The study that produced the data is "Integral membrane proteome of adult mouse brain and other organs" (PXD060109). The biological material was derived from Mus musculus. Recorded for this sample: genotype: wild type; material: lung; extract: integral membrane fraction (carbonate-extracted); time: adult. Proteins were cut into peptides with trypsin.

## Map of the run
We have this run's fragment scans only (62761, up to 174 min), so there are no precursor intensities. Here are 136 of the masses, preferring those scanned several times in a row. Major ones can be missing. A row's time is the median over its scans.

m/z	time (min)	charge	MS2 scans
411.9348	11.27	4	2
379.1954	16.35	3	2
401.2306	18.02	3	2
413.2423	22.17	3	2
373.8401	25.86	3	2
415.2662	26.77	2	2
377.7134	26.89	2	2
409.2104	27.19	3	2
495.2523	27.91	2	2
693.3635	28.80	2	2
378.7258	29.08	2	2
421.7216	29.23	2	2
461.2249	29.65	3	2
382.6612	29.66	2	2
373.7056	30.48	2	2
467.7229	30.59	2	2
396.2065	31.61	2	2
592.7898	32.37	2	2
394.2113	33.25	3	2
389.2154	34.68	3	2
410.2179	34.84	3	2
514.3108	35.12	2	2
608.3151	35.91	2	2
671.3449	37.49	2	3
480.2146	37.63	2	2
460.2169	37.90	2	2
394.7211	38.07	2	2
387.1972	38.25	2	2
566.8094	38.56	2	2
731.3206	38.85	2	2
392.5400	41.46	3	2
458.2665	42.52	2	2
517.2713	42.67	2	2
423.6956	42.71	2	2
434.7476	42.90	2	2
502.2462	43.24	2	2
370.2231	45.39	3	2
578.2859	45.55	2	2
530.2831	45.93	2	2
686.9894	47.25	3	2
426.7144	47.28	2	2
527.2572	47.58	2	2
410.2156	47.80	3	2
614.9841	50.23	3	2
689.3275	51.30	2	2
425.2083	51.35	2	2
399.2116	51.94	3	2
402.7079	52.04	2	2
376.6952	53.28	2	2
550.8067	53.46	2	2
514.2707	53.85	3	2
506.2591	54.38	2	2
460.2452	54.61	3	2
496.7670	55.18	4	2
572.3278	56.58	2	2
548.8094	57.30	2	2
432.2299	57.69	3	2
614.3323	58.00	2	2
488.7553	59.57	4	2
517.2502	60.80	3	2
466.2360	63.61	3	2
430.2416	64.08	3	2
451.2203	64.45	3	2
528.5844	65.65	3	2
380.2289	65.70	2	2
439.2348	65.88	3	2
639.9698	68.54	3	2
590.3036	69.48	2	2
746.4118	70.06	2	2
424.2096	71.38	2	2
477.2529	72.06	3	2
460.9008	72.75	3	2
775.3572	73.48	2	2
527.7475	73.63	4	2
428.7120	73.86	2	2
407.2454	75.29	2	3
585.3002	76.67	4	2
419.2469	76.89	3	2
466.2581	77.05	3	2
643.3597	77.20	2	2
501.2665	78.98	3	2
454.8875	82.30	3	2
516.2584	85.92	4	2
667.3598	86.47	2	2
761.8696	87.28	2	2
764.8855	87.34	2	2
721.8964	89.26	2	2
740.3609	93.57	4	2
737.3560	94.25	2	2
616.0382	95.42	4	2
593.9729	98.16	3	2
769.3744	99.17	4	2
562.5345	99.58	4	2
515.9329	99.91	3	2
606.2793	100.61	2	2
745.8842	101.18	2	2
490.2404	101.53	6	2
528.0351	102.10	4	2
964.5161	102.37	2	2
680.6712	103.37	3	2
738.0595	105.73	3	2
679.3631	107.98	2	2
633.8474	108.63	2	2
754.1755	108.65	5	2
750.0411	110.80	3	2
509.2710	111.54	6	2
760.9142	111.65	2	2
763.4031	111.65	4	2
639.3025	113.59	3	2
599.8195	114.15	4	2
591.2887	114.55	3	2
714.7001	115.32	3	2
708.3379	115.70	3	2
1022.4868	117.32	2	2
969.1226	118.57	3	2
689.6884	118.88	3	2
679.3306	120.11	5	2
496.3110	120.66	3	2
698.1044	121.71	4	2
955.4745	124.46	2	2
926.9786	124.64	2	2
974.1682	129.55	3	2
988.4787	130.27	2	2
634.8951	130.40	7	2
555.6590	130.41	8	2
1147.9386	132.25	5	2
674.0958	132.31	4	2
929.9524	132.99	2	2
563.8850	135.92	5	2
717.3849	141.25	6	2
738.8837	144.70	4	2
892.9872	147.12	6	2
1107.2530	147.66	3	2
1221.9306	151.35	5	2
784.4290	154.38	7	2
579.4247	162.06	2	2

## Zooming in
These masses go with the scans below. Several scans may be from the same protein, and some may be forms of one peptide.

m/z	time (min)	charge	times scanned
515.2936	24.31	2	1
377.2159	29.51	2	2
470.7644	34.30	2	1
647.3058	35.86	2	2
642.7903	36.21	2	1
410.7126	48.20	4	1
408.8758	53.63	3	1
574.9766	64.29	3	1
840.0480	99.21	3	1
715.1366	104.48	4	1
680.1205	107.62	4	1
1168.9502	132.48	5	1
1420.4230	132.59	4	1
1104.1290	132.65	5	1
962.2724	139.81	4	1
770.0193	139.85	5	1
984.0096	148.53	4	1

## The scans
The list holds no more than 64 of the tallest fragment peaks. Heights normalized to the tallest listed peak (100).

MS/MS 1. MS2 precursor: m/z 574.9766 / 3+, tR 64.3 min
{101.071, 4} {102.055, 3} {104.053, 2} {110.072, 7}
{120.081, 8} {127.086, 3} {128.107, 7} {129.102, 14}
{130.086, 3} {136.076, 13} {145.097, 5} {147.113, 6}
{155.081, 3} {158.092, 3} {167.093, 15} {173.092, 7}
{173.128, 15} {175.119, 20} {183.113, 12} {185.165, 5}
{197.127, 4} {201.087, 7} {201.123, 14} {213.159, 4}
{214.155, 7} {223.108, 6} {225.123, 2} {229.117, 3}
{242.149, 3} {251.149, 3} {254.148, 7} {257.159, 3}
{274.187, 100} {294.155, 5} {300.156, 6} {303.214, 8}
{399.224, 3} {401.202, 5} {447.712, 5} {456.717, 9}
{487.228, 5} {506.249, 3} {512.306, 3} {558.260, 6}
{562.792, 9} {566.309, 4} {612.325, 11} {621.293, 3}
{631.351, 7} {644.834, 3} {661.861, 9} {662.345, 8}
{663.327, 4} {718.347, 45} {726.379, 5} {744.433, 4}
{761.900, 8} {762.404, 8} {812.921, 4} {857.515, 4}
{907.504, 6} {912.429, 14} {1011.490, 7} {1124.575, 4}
Candidate sequences:
1. VTAEVVLVH(+57.02)PGGGSTSR: 90%
From: Dolichyl-diphosphooligosaccharide--protein glycosyltransferase subunit 1 (Rpn1, Q91YQ5)
Ions assigned:
* 102.055 = immonium E
* 110.072 = immonium H
* 158.092 = y1-NH3
* 173.128 = a2
* 175.119 = y1
* 183.113 = b2-H2O
* 201.123 = b2
* 254.148 = b3-H2O
* 300.156 = AEV internal
* 399.224 = AEVV internal
* 401.202 = b4
* 447.712 = y9-H2O++
* 456.717 = y9++
* 506.249 = y10++
* 562.792 = y11++
* 612.325 = y12++
* 621.293 = y7
* 661.861 = y13++
* 718.347 = y8
* 726.379 = y14++
* 761.900 = y15++
* 762.404 = y15++ M+1
* 912.429 = y9
* 1011.490 = y10
* 1124.575 = y11

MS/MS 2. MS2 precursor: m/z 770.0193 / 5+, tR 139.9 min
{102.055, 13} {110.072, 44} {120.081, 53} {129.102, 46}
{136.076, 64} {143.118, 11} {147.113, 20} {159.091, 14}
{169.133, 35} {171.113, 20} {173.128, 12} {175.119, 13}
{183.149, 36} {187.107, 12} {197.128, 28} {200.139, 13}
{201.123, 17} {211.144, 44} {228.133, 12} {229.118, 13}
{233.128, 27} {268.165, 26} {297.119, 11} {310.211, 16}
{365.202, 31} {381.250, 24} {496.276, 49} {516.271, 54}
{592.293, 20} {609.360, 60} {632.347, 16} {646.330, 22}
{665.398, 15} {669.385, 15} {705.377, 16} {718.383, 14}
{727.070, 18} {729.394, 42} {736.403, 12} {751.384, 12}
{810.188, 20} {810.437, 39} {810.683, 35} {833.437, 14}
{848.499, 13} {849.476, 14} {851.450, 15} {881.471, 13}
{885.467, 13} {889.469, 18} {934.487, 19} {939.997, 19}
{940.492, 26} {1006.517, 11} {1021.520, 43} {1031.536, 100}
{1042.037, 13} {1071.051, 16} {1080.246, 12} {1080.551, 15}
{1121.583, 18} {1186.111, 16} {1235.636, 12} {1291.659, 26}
Candidate sequences:
1. LPVALDPGSKISVVVETVYTHVLHPYPTQITQSEK: 99%
From: Dolichyl-diphosphooligosaccharide--protein glycosyltransferase subunit 1 (Rpn1, Q91YQ5)
Ions assigned:
* 102.055 = immonium E
* 110.072 = immonium H
* 129.102 = y1-H2O
* 136.076 = immonium Y
* 143.118 = VA-CO internal
* 147.113 = y1
* 169.133 = PV-CO internal
* 171.113 = VA internal
* 173.128 = IS-CO internal
* 183.149 = a2
* 187.107 = SV internal
* 197.128 = PV internal
* 201.123 = IS internal
* 211.144 = b2
* 229.118 = LD internal
* 268.165 = PVA internal
* 310.211 = b3
* 381.250 = b4
* 496.276 = PVALD internal
* 516.271 = y9++
* 592.293 = y5
* 609.360 = b6
* 646.330 = y11++
* 705.377 = y6
* 833.437 = y7
* 889.469 = y15++
* 934.487 = y8
* 939.997 = y16++
* 940.492 = y16++ M+1
* 1021.520 = y17++
* 1031.536 = y9
* 1071.051 = y18++
* 1121.583 = y19++
* 1186.111 = y20++
* 1235.636 = y21++
* 1291.659 = y11

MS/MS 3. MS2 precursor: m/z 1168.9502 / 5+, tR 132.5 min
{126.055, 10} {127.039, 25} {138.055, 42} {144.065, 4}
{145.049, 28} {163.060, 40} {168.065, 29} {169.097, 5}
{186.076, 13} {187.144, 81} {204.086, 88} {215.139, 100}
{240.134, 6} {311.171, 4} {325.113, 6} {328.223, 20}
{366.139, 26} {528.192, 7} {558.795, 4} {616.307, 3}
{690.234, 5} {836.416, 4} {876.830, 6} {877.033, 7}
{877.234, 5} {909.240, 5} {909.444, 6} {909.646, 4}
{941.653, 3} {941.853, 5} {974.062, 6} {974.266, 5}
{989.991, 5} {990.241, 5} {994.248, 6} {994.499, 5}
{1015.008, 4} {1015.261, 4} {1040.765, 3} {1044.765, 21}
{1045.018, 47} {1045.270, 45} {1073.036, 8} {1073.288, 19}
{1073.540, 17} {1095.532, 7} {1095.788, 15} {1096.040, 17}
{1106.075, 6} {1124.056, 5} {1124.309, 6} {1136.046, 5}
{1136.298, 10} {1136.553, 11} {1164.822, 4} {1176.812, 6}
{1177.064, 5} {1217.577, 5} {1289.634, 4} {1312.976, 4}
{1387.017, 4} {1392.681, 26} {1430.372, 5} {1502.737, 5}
Candidate sequences: no confident match

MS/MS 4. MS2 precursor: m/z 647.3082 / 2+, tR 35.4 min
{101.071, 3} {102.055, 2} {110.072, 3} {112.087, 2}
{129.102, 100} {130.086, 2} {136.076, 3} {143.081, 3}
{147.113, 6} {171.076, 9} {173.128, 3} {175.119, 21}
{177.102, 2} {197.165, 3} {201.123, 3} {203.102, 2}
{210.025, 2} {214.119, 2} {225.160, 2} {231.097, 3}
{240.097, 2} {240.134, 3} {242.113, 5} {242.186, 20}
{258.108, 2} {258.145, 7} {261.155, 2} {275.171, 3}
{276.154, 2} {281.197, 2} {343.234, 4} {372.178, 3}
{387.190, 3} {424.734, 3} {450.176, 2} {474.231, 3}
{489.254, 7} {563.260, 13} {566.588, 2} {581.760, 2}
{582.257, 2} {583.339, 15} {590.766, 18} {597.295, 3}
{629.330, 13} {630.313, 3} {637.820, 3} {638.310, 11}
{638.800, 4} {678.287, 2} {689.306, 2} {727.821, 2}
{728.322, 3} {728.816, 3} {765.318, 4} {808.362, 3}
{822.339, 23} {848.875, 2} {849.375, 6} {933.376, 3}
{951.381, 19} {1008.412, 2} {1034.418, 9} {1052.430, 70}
Candidate sequences:
1. LKTEGSDLC(+57.02)DR: 99%
From: Dolichyl-diphosphooligosaccharide--protein glycosyltransferase subunit 1 (Rpn1, Q91YQ5)
Ions assigned:
* 102.055 = immonium E
* 112.087 = immonium R-NH3
* 175.119 = y1
* 203.102 = TE-CO internal
* 225.160 = b2-NH3
* 231.097 = TE internal
* 242.186 = b2
* 343.234 = b3
* 450.176 = y3
* 563.260 = y4
* 581.760 = y10-H2O++
* 582.257 = y10-NH3++
* 590.766 = y10++
* 638.800 = p-NH3++
* 678.287 = y5
* 765.318 = y6
* 822.339 = y7
* 933.376 = y8-H2O
* 951.381 = y8
* 1034.418 = y9-H2O
* 1052.430 = y9

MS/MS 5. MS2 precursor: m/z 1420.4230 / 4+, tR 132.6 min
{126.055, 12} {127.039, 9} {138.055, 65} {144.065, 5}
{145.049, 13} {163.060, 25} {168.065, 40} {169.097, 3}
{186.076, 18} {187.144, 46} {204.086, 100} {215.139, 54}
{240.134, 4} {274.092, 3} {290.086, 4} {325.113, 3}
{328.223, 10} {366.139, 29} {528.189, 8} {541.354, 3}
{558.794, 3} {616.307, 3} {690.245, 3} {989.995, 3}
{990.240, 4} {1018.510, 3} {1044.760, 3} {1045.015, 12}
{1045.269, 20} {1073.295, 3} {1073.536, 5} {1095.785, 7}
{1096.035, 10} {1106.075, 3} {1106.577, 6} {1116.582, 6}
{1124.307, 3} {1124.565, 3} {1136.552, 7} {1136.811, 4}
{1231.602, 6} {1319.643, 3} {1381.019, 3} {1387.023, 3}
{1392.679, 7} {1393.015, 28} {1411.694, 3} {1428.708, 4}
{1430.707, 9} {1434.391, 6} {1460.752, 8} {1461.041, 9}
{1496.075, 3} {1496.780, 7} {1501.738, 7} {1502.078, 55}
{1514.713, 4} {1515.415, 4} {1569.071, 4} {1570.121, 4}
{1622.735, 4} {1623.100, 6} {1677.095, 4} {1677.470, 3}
Candidate sequences: unknown

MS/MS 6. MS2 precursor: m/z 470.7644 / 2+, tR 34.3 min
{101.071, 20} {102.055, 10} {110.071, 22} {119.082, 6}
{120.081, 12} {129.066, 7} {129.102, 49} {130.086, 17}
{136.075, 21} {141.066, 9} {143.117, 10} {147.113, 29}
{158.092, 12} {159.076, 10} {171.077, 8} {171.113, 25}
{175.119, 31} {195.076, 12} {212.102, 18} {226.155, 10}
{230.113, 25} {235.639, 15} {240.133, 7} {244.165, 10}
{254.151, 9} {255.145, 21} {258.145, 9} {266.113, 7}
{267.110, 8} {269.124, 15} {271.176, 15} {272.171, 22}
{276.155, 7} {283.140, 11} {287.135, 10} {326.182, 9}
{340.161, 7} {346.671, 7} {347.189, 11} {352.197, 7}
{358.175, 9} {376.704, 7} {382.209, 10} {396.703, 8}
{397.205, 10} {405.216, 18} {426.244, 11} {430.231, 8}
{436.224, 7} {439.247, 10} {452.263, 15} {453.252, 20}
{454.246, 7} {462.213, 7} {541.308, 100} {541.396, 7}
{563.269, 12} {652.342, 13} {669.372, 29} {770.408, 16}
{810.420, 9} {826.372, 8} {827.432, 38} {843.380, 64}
Candidate sequences:
1. LGTQAPTPR: 99%
From: Myeloblastin (Prtn3, Q61096)
Ions assigned:
* 101.071 = immonium Q
* 141.066 = GT-H2O internal
* 143.117 = a2
* 158.092 = y1-NH3
* 159.076 = GT internal
* 171.113 = b2
* 175.119 = y1
* 212.102 = TQ-H2O internal
* 230.113 = TQ internal
* 235.639 = y4++
* 244.165 = a3
* 254.151 = b3-H2O
* 255.145 = y2-NH3
* 269.124 = GTQ-H2O internal
* 272.171 = y2
* 287.135 = GTQ internal
* 326.182 = y6-H2O++
* 376.704 = y7-H2O++
* 382.209 = b4-H2O
* 405.216 = y8-H2O++
* 452.263 = y4-H2O
* 453.252 = b5-H2O
* 541.308 = y5
* 669.372 = y6
* 770.408 = y7
* 810.420 = y8-NH3
* 827.432 = y8

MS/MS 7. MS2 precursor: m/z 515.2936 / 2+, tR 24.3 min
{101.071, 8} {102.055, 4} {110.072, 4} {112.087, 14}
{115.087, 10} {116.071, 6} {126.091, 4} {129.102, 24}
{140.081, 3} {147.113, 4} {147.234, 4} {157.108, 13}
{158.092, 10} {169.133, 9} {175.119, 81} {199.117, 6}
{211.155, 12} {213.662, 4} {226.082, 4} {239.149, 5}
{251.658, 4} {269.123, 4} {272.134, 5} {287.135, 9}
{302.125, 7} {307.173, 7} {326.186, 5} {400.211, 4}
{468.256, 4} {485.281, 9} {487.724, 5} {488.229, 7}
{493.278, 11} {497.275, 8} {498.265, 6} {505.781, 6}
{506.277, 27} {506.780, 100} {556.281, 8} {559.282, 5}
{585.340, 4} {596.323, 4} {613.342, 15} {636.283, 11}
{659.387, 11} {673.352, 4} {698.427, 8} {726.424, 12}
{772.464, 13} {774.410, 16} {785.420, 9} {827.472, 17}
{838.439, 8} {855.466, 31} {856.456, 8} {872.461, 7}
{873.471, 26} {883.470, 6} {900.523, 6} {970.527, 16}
Candidate sequences:
1. RVTQQLER: 99%
From: Charged multivesicular body protein 6 (Chmp6, P0C0A3)
Ions assigned:
* 101.071 = immonium Q
* 102.055 = immonium E
* 112.087 = immonium R-NH3
* 157.108 = y1-H2O
* 158.092 = y1-NH3
* 175.119 = y1
* 239.149 = b2-NH3
* 287.135 = y2-NH3
* 307.173 = b5++
* 468.256 = b4-NH3
* 485.281 = b4
* 506.780 = p-NH3++
* 596.323 = b5-NH3
* 613.342 = b5
* 673.352 = y5
* 698.427 = a6
* 726.424 = b6
* 774.410 = y6
* 827.472 = a7
* 838.439 = b7-NH3
* 855.466 = b7
* 856.456 = y7-NH3
* 873.471 = y7

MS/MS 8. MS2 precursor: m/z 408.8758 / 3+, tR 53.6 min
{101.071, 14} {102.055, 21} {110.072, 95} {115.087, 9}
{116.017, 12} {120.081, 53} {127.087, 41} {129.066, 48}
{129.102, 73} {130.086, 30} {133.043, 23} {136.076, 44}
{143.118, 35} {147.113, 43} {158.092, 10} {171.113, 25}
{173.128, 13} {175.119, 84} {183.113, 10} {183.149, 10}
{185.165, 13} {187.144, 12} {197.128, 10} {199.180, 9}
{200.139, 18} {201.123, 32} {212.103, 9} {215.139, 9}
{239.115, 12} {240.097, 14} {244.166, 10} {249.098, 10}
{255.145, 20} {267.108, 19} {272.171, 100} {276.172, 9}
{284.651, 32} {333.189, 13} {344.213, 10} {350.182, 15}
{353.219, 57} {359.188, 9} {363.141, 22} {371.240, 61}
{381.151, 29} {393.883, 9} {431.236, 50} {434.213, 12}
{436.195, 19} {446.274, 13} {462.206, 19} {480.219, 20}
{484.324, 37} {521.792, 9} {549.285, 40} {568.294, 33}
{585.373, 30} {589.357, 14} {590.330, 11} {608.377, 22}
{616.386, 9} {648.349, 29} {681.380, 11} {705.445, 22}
Candidate sequences:
1. EHNVC(+57.02)TLVPR: 99%
From: Myeloblastin (Prtn3, Q61096)
Ions assigned:
* 102.055 = a1
* 110.072 = immonium H
* 133.043 = immonium C(cam)
* 158.092 = y1-NH3
* 175.119 = y1
* 239.115 = a2
* 249.098 = b2-H2O
* 255.145 = y2-NH3
* 267.108 = b2
* 272.171 = y2
* 363.141 = b3-H2O
* 371.240 = y3
* 381.151 = b3
* 462.206 = b4-H2O
* 480.219 = b4
* 484.324 = y4
* 585.373 = y5

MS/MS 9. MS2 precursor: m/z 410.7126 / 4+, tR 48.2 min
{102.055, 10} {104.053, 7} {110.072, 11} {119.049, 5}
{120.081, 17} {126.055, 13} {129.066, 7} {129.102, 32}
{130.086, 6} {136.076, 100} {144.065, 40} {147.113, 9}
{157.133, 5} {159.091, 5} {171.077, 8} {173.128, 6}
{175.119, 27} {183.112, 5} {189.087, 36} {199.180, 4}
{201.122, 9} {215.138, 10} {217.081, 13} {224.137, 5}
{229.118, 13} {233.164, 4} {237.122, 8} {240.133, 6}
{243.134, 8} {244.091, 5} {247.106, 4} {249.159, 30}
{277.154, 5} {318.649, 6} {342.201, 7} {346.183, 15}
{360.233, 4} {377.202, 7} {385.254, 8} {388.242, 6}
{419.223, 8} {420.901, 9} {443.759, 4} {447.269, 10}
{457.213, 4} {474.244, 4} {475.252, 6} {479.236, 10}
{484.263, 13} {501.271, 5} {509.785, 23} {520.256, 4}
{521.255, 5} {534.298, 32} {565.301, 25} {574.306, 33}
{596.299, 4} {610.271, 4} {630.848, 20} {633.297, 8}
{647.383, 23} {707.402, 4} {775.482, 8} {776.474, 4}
Candidate sequences:
1. DTYLENEKLSSGKR: 99%
From: Dolichyl-diphosphooligosaccharide--protein glycosyltransferase subunit 1 (Rpn1, Q91YQ5)
Ions assigned:
* 102.055 = immonium E
* 136.076 = immonium Y
* 173.128 = LS-CO internal
* 175.119 = y1
* 183.112 = LS-H2O internal
* 189.087 = a2
* 201.122 = LS internal
* 215.138 = LE-CO internal
* 217.081 = b2
* 224.137 = y4++
* 243.134 = LE internal
* 244.091 = EN internal
* 249.159 = YL-CO internal
* 277.154 = YL internal
* 360.233 = y3
* 388.242 = y7++
* 420.901 = y11+++
* 443.759 = y8-H2O++
* 447.269 = y4
* 475.252 = y12+++
* 501.271 = y9-NH3++
* 509.785 = y9++
* 534.298 = y5
* 565.301 = y10-H2O++
* 574.306 = y10++
* 630.848 = y11++
* 647.383 = y6
* 775.482 = y7

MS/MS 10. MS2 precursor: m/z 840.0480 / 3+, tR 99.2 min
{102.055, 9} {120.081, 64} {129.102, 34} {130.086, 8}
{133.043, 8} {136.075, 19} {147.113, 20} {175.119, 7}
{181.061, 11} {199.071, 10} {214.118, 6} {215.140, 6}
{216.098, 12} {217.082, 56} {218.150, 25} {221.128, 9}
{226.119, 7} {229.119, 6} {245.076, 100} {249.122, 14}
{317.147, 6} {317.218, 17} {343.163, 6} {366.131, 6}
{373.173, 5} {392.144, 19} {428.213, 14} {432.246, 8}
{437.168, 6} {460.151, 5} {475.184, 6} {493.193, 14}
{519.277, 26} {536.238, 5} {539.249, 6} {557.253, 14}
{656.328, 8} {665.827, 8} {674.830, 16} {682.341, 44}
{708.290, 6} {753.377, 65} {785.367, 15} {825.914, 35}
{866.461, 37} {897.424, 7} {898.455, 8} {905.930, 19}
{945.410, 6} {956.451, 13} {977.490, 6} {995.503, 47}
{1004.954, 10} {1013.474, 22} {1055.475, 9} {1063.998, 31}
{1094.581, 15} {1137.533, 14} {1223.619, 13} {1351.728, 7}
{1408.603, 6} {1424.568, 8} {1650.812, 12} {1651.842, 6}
Candidate sequences:
1. DEFTNTC(+57.02)PSDKEVEIAYSDVAK: 99%
From: Chloride intracellular channel protein 4 (Clic4, Q9QYB1)
Ions assigned:
* 102.055 = immonium E
* 120.081 = immonium F
* 129.102 = y1-H2O
* 130.086 = y1-NH3
* 133.043 = immonium C(cam)
* 136.075 = immonium Y
* 147.113 = y1
* 216.098 = TN internal
* 217.082 = a2
* 218.150 = y2
* 221.128 = FT-CO internal
* 229.119 = EV internal
* 245.076 = b2
* 249.122 = FT internal
* 317.147 = TNT internal
* 317.218 = y3
* 366.131 = YSD internal
* 373.173 = DKE internal
* 392.144 = b3
* 428.213 = PSDK internal
* 432.246 = y4
* 437.168 = AYSD internal
* 460.151 = C(+57.02)PSD internal
* 475.184 = b4-H2O
* 493.193 = b4
* 519.277 = y5
* 557.253 = PSDKE internal
* 656.328 = PSDKEV internal
* 682.341 = y6
* 753.377 = y7
* 825.914 = y15++
* 866.461 = y8
* 897.424 = y16-NH3++
* 905.930 = y16++
* 956.451 = y17++
* 977.490 = y9-H2O
* 995.503 = y9
* 1004.954 = y18-NH3++
* 1013.474 = y18++
* 1063.998 = y19++
* 1094.581 = y10
* 1137.533 = y20++
* 1223.619 = y11
* 1424.568 = b12
* 1650.812 = y15

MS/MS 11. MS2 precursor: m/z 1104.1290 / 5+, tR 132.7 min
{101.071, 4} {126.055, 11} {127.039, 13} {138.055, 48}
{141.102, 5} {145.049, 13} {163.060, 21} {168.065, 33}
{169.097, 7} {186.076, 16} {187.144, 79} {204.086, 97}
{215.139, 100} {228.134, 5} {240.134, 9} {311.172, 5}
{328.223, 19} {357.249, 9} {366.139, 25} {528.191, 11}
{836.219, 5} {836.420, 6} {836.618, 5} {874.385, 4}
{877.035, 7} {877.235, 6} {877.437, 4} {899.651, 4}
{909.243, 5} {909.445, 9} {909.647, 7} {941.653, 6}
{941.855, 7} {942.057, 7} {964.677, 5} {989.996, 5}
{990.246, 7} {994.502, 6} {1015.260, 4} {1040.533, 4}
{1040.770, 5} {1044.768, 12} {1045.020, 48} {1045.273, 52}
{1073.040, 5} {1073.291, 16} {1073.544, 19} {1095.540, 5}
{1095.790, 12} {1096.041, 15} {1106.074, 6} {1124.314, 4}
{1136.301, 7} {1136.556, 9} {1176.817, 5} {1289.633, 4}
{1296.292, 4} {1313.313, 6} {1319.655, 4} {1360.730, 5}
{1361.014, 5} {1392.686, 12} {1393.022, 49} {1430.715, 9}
Candidate sequences: no peptide assigned

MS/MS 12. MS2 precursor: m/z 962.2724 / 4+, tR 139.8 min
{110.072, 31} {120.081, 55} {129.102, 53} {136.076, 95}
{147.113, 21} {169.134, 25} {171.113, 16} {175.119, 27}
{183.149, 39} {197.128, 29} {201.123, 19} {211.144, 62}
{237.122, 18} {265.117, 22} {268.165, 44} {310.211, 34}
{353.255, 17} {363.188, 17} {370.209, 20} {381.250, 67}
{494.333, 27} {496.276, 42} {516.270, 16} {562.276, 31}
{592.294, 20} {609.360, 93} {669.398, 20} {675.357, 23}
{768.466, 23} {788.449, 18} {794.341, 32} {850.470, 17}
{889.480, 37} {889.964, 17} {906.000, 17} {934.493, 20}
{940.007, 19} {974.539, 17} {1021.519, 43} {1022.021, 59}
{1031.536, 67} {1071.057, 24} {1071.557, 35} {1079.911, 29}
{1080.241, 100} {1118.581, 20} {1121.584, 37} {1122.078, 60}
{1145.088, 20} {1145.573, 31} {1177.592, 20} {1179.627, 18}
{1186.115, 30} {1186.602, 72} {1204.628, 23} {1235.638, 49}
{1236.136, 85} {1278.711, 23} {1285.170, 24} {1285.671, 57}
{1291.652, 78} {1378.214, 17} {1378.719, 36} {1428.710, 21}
The same neutral mass as scan 2, at another charge and at about the same time. Shared peaks include that scan's y8, y9, y9++, y11, y17++, y18++, y19++ and y21++.
Candidate sequences:
1. LPVALDPGSKISVVVETVYTHVLHPYPTQITQSEK: 99%
From: Dolichyl-diphosphooligosaccharide--protein glycosyltransferase subunit 1 (Rpn1, Q91YQ5)
Ions assigned:
* 110.072 = immonium H
* 129.102 = y1-H2O
* 136.076 = immonium Y
* 147.113 = y1
* 169.134 = PV-CO internal
* 171.113 = VA internal
* 183.149 = a2
* 197.128 = PV internal
* 201.123 = IS internal
* 211.144 = b2
* 237.122 = y4-H2O++
* 265.117 = YT internal
* 268.165 = PVA internal
* 310.211 = b3
* 353.255 = a4
* 363.188 = y3
* 370.209 = PGSK internal
* 381.250 = b4
* 494.333 = b5
* 496.276 = PVALD internal
* 516.270 = y9++
* 592.294 = y5
* 609.360 = b6
* 850.470 = b9
* 934.493 = y8
* 1021.519 = y17++
* 1022.021 = y17++ M+1
* 1031.536 = y9
* 1071.057 = y18++
* 1071.557 = y18++ M+1
* 1079.911 = y29+++
* 1080.241 = y29+++ M+1
* 1121.584 = y19++
* 1122.078 = y19++ M+1
* 1179.627 = y32+++
* 1235.638 = y21++
* 1236.136 = y21++ M+1
* 1285.170 = y22++
* 1285.671 = y22++ M+1
* 1291.652 = y11
* 1378.214 = y24++
* 1378.719 = y24++ M+1
* 1428.710 = y12

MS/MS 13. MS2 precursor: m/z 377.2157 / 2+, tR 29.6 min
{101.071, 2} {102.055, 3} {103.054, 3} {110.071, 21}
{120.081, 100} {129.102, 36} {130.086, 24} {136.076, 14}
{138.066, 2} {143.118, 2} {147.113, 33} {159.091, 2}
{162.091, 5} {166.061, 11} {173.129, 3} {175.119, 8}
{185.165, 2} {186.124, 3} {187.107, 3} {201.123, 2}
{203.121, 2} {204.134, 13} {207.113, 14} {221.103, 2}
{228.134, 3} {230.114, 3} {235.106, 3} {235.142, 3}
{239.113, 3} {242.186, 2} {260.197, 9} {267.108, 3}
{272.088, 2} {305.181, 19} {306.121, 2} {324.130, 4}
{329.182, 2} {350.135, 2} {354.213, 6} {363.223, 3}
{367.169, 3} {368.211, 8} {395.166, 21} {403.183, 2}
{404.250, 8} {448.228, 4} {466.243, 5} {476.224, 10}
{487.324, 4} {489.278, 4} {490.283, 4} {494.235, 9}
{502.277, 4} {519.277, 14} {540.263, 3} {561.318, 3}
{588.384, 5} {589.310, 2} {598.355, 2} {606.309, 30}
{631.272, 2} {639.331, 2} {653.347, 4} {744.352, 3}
Candidate sequences:
1. (+27.99)-HTGAVLK: 85%
From: Dolichyl-diphosphooligosaccharide--protein glycosyltransferase subunit 1 (Rpn1, Q91YQ5)
Ions assigned:
* 110.071 = immonium H
* 129.102 = y1-H2O
* 130.086 = y1-NH3
* 138.066 = a1
* 147.113 = y1
* 166.061 = b1
* 228.134 = GAV internal
* 230.114 = TGA internal
* 239.113 = a2
* 242.186 = y2-H2O
* 260.197 = y2
* 267.108 = b2
* 306.121 = b3-H2O
* 324.130 = b3
* 329.182 = TGAV internal
* 367.169 = a4
* 368.211 = p-H2O++
* 395.166 = b4
* 466.243 = a5
* 476.224 = b5-H2O
* 487.324 = y5
* 494.235 = b5
* 589.310 = b6-H2O

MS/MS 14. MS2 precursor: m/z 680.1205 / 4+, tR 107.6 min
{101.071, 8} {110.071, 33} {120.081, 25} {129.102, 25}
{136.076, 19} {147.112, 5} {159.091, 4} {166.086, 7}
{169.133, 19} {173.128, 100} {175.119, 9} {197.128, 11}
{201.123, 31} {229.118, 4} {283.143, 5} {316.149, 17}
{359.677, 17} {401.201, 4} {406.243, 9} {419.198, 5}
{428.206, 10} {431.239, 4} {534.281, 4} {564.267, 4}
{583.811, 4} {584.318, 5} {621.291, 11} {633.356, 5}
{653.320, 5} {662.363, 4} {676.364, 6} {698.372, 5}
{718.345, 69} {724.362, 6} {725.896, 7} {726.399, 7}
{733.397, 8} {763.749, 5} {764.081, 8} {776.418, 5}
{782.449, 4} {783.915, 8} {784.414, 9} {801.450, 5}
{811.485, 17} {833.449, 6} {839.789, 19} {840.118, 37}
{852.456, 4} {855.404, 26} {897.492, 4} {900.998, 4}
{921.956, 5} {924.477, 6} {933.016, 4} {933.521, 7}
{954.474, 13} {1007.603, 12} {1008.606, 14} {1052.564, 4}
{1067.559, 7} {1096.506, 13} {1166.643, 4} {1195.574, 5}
Compared with scan 1, this peptide measures about 994.54 Da heavier. The peaks in common include scan 1's y1, y7 and y8.
Candidate sequences:
1. TVDLSSHLAKVTAEVVLVHPGGGSTSR: 99%
From: Dolichyl-diphosphooligosaccharide--protein glycosyltransferase subunit 1 (Rpn1, Q91YQ5)
Ions assigned:
* 110.071 = immonium H
* 173.128 = a2
* 175.119 = y1
* 201.123 = b2
* 229.118 = DL internal
* 316.149 = b3
* 359.677 = y8++
* 401.201 = VTAE internal
* 419.198 = y9-H2O++
* 428.206 = y9++
* 534.281 = y11++
* 564.267 = y6
* 583.811 = y12++
* 584.318 = y12++ M+1
* 621.291 = y7
* 633.356 = y13++
* 662.363 = b13++
* 718.345 = y8
* 733.397 = y15++
* 763.749 = y23+++
* 764.081 = y23+++ M+1
* 776.418 = b15++
* 783.915 = y16++
* 784.414 = y16++ M+1
* 801.450 = y24+++
* 833.449 = y17++
* 839.789 = y25+++
* 840.118 = y25+++ M+1
* 855.404 = y9
* 897.492 = y18++
* 924.477 = b9
* 933.016 = y19++
* 933.521 = y19++ M+1
* 954.474 = y10
* 1052.564 = b10
* 1067.559 = y11
* 1166.643 = y12

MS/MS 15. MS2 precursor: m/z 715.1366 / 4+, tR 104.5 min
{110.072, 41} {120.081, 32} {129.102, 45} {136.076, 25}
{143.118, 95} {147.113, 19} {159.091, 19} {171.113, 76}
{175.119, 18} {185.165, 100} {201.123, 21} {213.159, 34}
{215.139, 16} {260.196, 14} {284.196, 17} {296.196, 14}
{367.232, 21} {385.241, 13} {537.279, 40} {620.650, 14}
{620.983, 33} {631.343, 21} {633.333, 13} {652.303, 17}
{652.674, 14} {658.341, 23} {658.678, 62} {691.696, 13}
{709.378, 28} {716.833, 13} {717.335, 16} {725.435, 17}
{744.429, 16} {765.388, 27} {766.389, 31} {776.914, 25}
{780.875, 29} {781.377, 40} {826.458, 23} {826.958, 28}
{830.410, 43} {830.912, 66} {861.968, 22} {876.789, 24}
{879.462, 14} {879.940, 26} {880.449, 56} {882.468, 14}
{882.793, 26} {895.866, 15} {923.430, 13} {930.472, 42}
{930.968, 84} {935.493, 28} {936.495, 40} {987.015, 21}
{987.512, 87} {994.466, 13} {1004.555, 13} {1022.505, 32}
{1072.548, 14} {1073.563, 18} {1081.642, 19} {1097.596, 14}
Candidate sequences:
1. VIEVSHWGNIAVEENVDLKHTGAVLK: 90%
From: Dolichyl-diphosphooligosaccharide--protein glycosyltransferase subunit 1 (Rpn1, Q91YQ5)
Ions assigned:
* 110.072 = immonium H
* 129.102 = y1-H2O
* 147.113 = y1
* 159.091 = immonium W
* 185.165 = a2
* 213.159 = b2
* 260.196 = y2
* 725.435 = y7
* 776.914 = y14++
* 826.458 = y15++
* 826.958 = y15++ M+1
* 830.410 = b15-H2O++
* 830.912 = b15-NH3++
* 861.968 = y16++
* 879.940 = b16-H2O++
* 880.449 = b16-NH3++
* 882.468 = y24+++
* 1022.505 = b9
* 1081.642 = y10
Another precursor seems to contribute: AVLTVVKDEDHGILDQFSR (3+, m/z 714.71): b2 171.113, y1 175.119, b3 284.196, y4 537.279, y5 652.303, y6 765.388, y8 935.493, y9 1072.548

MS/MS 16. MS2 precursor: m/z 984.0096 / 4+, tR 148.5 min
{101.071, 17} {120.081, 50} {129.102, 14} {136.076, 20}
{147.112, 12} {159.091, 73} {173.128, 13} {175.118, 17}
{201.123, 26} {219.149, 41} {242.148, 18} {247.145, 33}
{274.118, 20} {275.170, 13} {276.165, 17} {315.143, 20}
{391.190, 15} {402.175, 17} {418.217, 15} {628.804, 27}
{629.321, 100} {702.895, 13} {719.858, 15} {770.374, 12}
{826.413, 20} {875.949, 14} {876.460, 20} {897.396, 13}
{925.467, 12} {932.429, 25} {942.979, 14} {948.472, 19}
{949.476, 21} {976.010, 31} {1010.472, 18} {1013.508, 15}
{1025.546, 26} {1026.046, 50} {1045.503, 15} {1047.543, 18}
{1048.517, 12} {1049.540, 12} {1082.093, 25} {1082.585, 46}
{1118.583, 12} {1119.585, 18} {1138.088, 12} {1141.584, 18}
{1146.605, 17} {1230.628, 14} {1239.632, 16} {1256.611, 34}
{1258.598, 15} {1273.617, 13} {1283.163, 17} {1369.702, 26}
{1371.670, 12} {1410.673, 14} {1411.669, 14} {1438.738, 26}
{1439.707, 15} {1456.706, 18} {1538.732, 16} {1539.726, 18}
Candidate sequences:
1. FVLTAAHC(+57.02)LQDISWQLVTVVLGAHDLLSSEPEQQK: 99%
From: Myeloblastin (Prtn3, Q61096)
Ions assigned:
* 101.071 = immonium Q
* 120.081 = immonium F
* 129.102 = y1-H2O
* 147.112 = y1
* 159.091 = immonium W
* 173.128 = IS-CO internal
* 201.123 = IS internal
* 219.149 = a2
* 242.148 = LQ internal
* 247.145 = b2
* 274.118 = SW internal
* 275.170 = y2
* 315.143 = WQ internal
* 402.175 = C(+57.02)LQ internal
* 628.804 = b11++
* 629.321 = y5
* 719.858 = b13-H2O++
* 826.413 = y15++
* 875.949 = y16++
* 925.467 = y17++
* 932.429 = y8
* 976.010 = y18++
* 1013.508 = b9
* 1025.546 = y19++
* 1026.046 = y19++ M+1
* 1045.503 = y9
* 1082.093 = y20++
* 1082.585 = y20++ M+1
* 1141.584 = b10
* 1230.628 = y22-NH3++
* 1256.611 = b11
* 1273.617 = y11
* 1369.702 = b12
* 1410.673 = y12
* 1411.669 = y12 M+1
* 1438.738 = b13-H2O
* 1439.707 = b13-NH3
* 1456.706 = b13
* 1538.732 = y14
* 1539.726 = y14 M+1

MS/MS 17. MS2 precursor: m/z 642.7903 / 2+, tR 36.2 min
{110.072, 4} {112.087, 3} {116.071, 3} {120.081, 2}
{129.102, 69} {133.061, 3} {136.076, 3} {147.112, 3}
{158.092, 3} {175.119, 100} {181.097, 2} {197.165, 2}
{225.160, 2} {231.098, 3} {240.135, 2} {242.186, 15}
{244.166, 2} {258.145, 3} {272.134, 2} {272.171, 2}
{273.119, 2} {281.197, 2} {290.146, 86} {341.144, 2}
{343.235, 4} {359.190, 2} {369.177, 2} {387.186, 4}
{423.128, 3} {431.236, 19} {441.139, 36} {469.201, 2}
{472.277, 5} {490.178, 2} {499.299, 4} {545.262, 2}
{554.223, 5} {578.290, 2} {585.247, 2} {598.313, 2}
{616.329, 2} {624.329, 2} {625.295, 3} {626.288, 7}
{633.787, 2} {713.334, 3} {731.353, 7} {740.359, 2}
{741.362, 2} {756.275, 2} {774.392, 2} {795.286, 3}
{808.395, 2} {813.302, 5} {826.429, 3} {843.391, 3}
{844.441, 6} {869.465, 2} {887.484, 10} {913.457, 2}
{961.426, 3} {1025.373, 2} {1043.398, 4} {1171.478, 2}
Against scan 4, this peptide measures about 9.04 Da lighter. The peaks in common include that scan's b2, b3 and y1. Moved by the same mass: that scan's y3 to 441.139, y4 to 554.223, y6 to 756.275, y7 to 813.302, y9 to 1043.398.
Candidate sequences:
1. LKTEGSDLC(+47.98)DR: 90%
From: Dolichyl-diphosphooligosaccharide--protein glycosyltransferase subunit 1 (Rpn1, Q91YQ5)
Ions assigned:
* 112.087 = immonium R-NH3
* 158.092 = y1-NH3
* 175.119 = y1
* 225.160 = b2-NH3
* 231.098 = TE internal
* 242.186 = b2
* 272.134 = y2-H2O
* 273.119 = y2-NH3
* 290.146 = y2
* 343.235 = b3
* 359.190 = KTE internal
* 423.128 = y3-H2O
* 441.139 = y3
* 472.277 = b4
* 554.223 = y4
* 598.313 = b6-H2O
* 616.329 = b6
* 633.787 = p-H2O++
* 731.353 = b7
* 756.275 = y6
* 795.286 = y7-H2O
* 813.302 = y7
* 826.429 = b8-H2O
* 844.441 = b8
* 1025.373 = y9-H2O
* 1043.398 = y9
* 1171.478 = y10

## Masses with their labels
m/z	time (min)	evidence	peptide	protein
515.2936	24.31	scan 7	RVTQQLER	Chmp6
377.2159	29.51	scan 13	(+27.99)-HTGAVLK	Rpn1
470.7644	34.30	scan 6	LGTQAPTPR	Prtn3
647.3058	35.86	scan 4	LKTEGSDLC(+57.02)DR	Rpn1
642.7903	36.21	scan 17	LKTEGSDLC(+47.98)DR	Rpn1
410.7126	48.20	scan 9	DTYLENEKLSSGKR	Rpn1
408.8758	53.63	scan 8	EHNVC(+57.02)TLVPR	Prtn3
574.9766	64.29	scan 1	VTAEVVLVH(+57.02)PGGGSTSR	Rpn1
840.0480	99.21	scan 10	DEFTNTC(+57.02)PSDKEVEIAYSDVAK	Clic4
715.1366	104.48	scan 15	VIEVSHWGNIAVEENVDLKHTGAVLK	Rpn1
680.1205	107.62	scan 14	TVDLSSHLAKVTAEVVLVHPGGGSTSR	Rpn1
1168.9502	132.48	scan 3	no label	-
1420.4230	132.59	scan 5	no label	-
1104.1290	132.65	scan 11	no label	-
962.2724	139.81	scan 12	LPVALDPGSKISVVVETVYTHVLHPYPTQITQSEK	Rpn1
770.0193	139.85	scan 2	LPVALDPGSKISVVVETVYTHVLHPYPTQITQSEK	Rpn1
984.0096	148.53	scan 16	FVLTAAHC(+57.02)LQDISWQLVTVVLGAHDLLSSEPEQQK	Prtn3

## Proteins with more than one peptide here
- Scans 1, 2, 4, 9, 12, 13, 14, 15 and 17: 7 peptides of Dolichyl-diphosphooligosaccharide--protein glycosyltransferase subunit 1 (Rpn1, Q91YQ5). These scans cover residues 40-66, 118-152, 234-259, 538-548 and 581-594 of its 608 residues.
- Scans 6, 8 and 16: 3 peptides of Myeloblastin (Prtn3, Q61096). These scans cover residues 67-101, 162-170 and 186-195 of its 254 residues.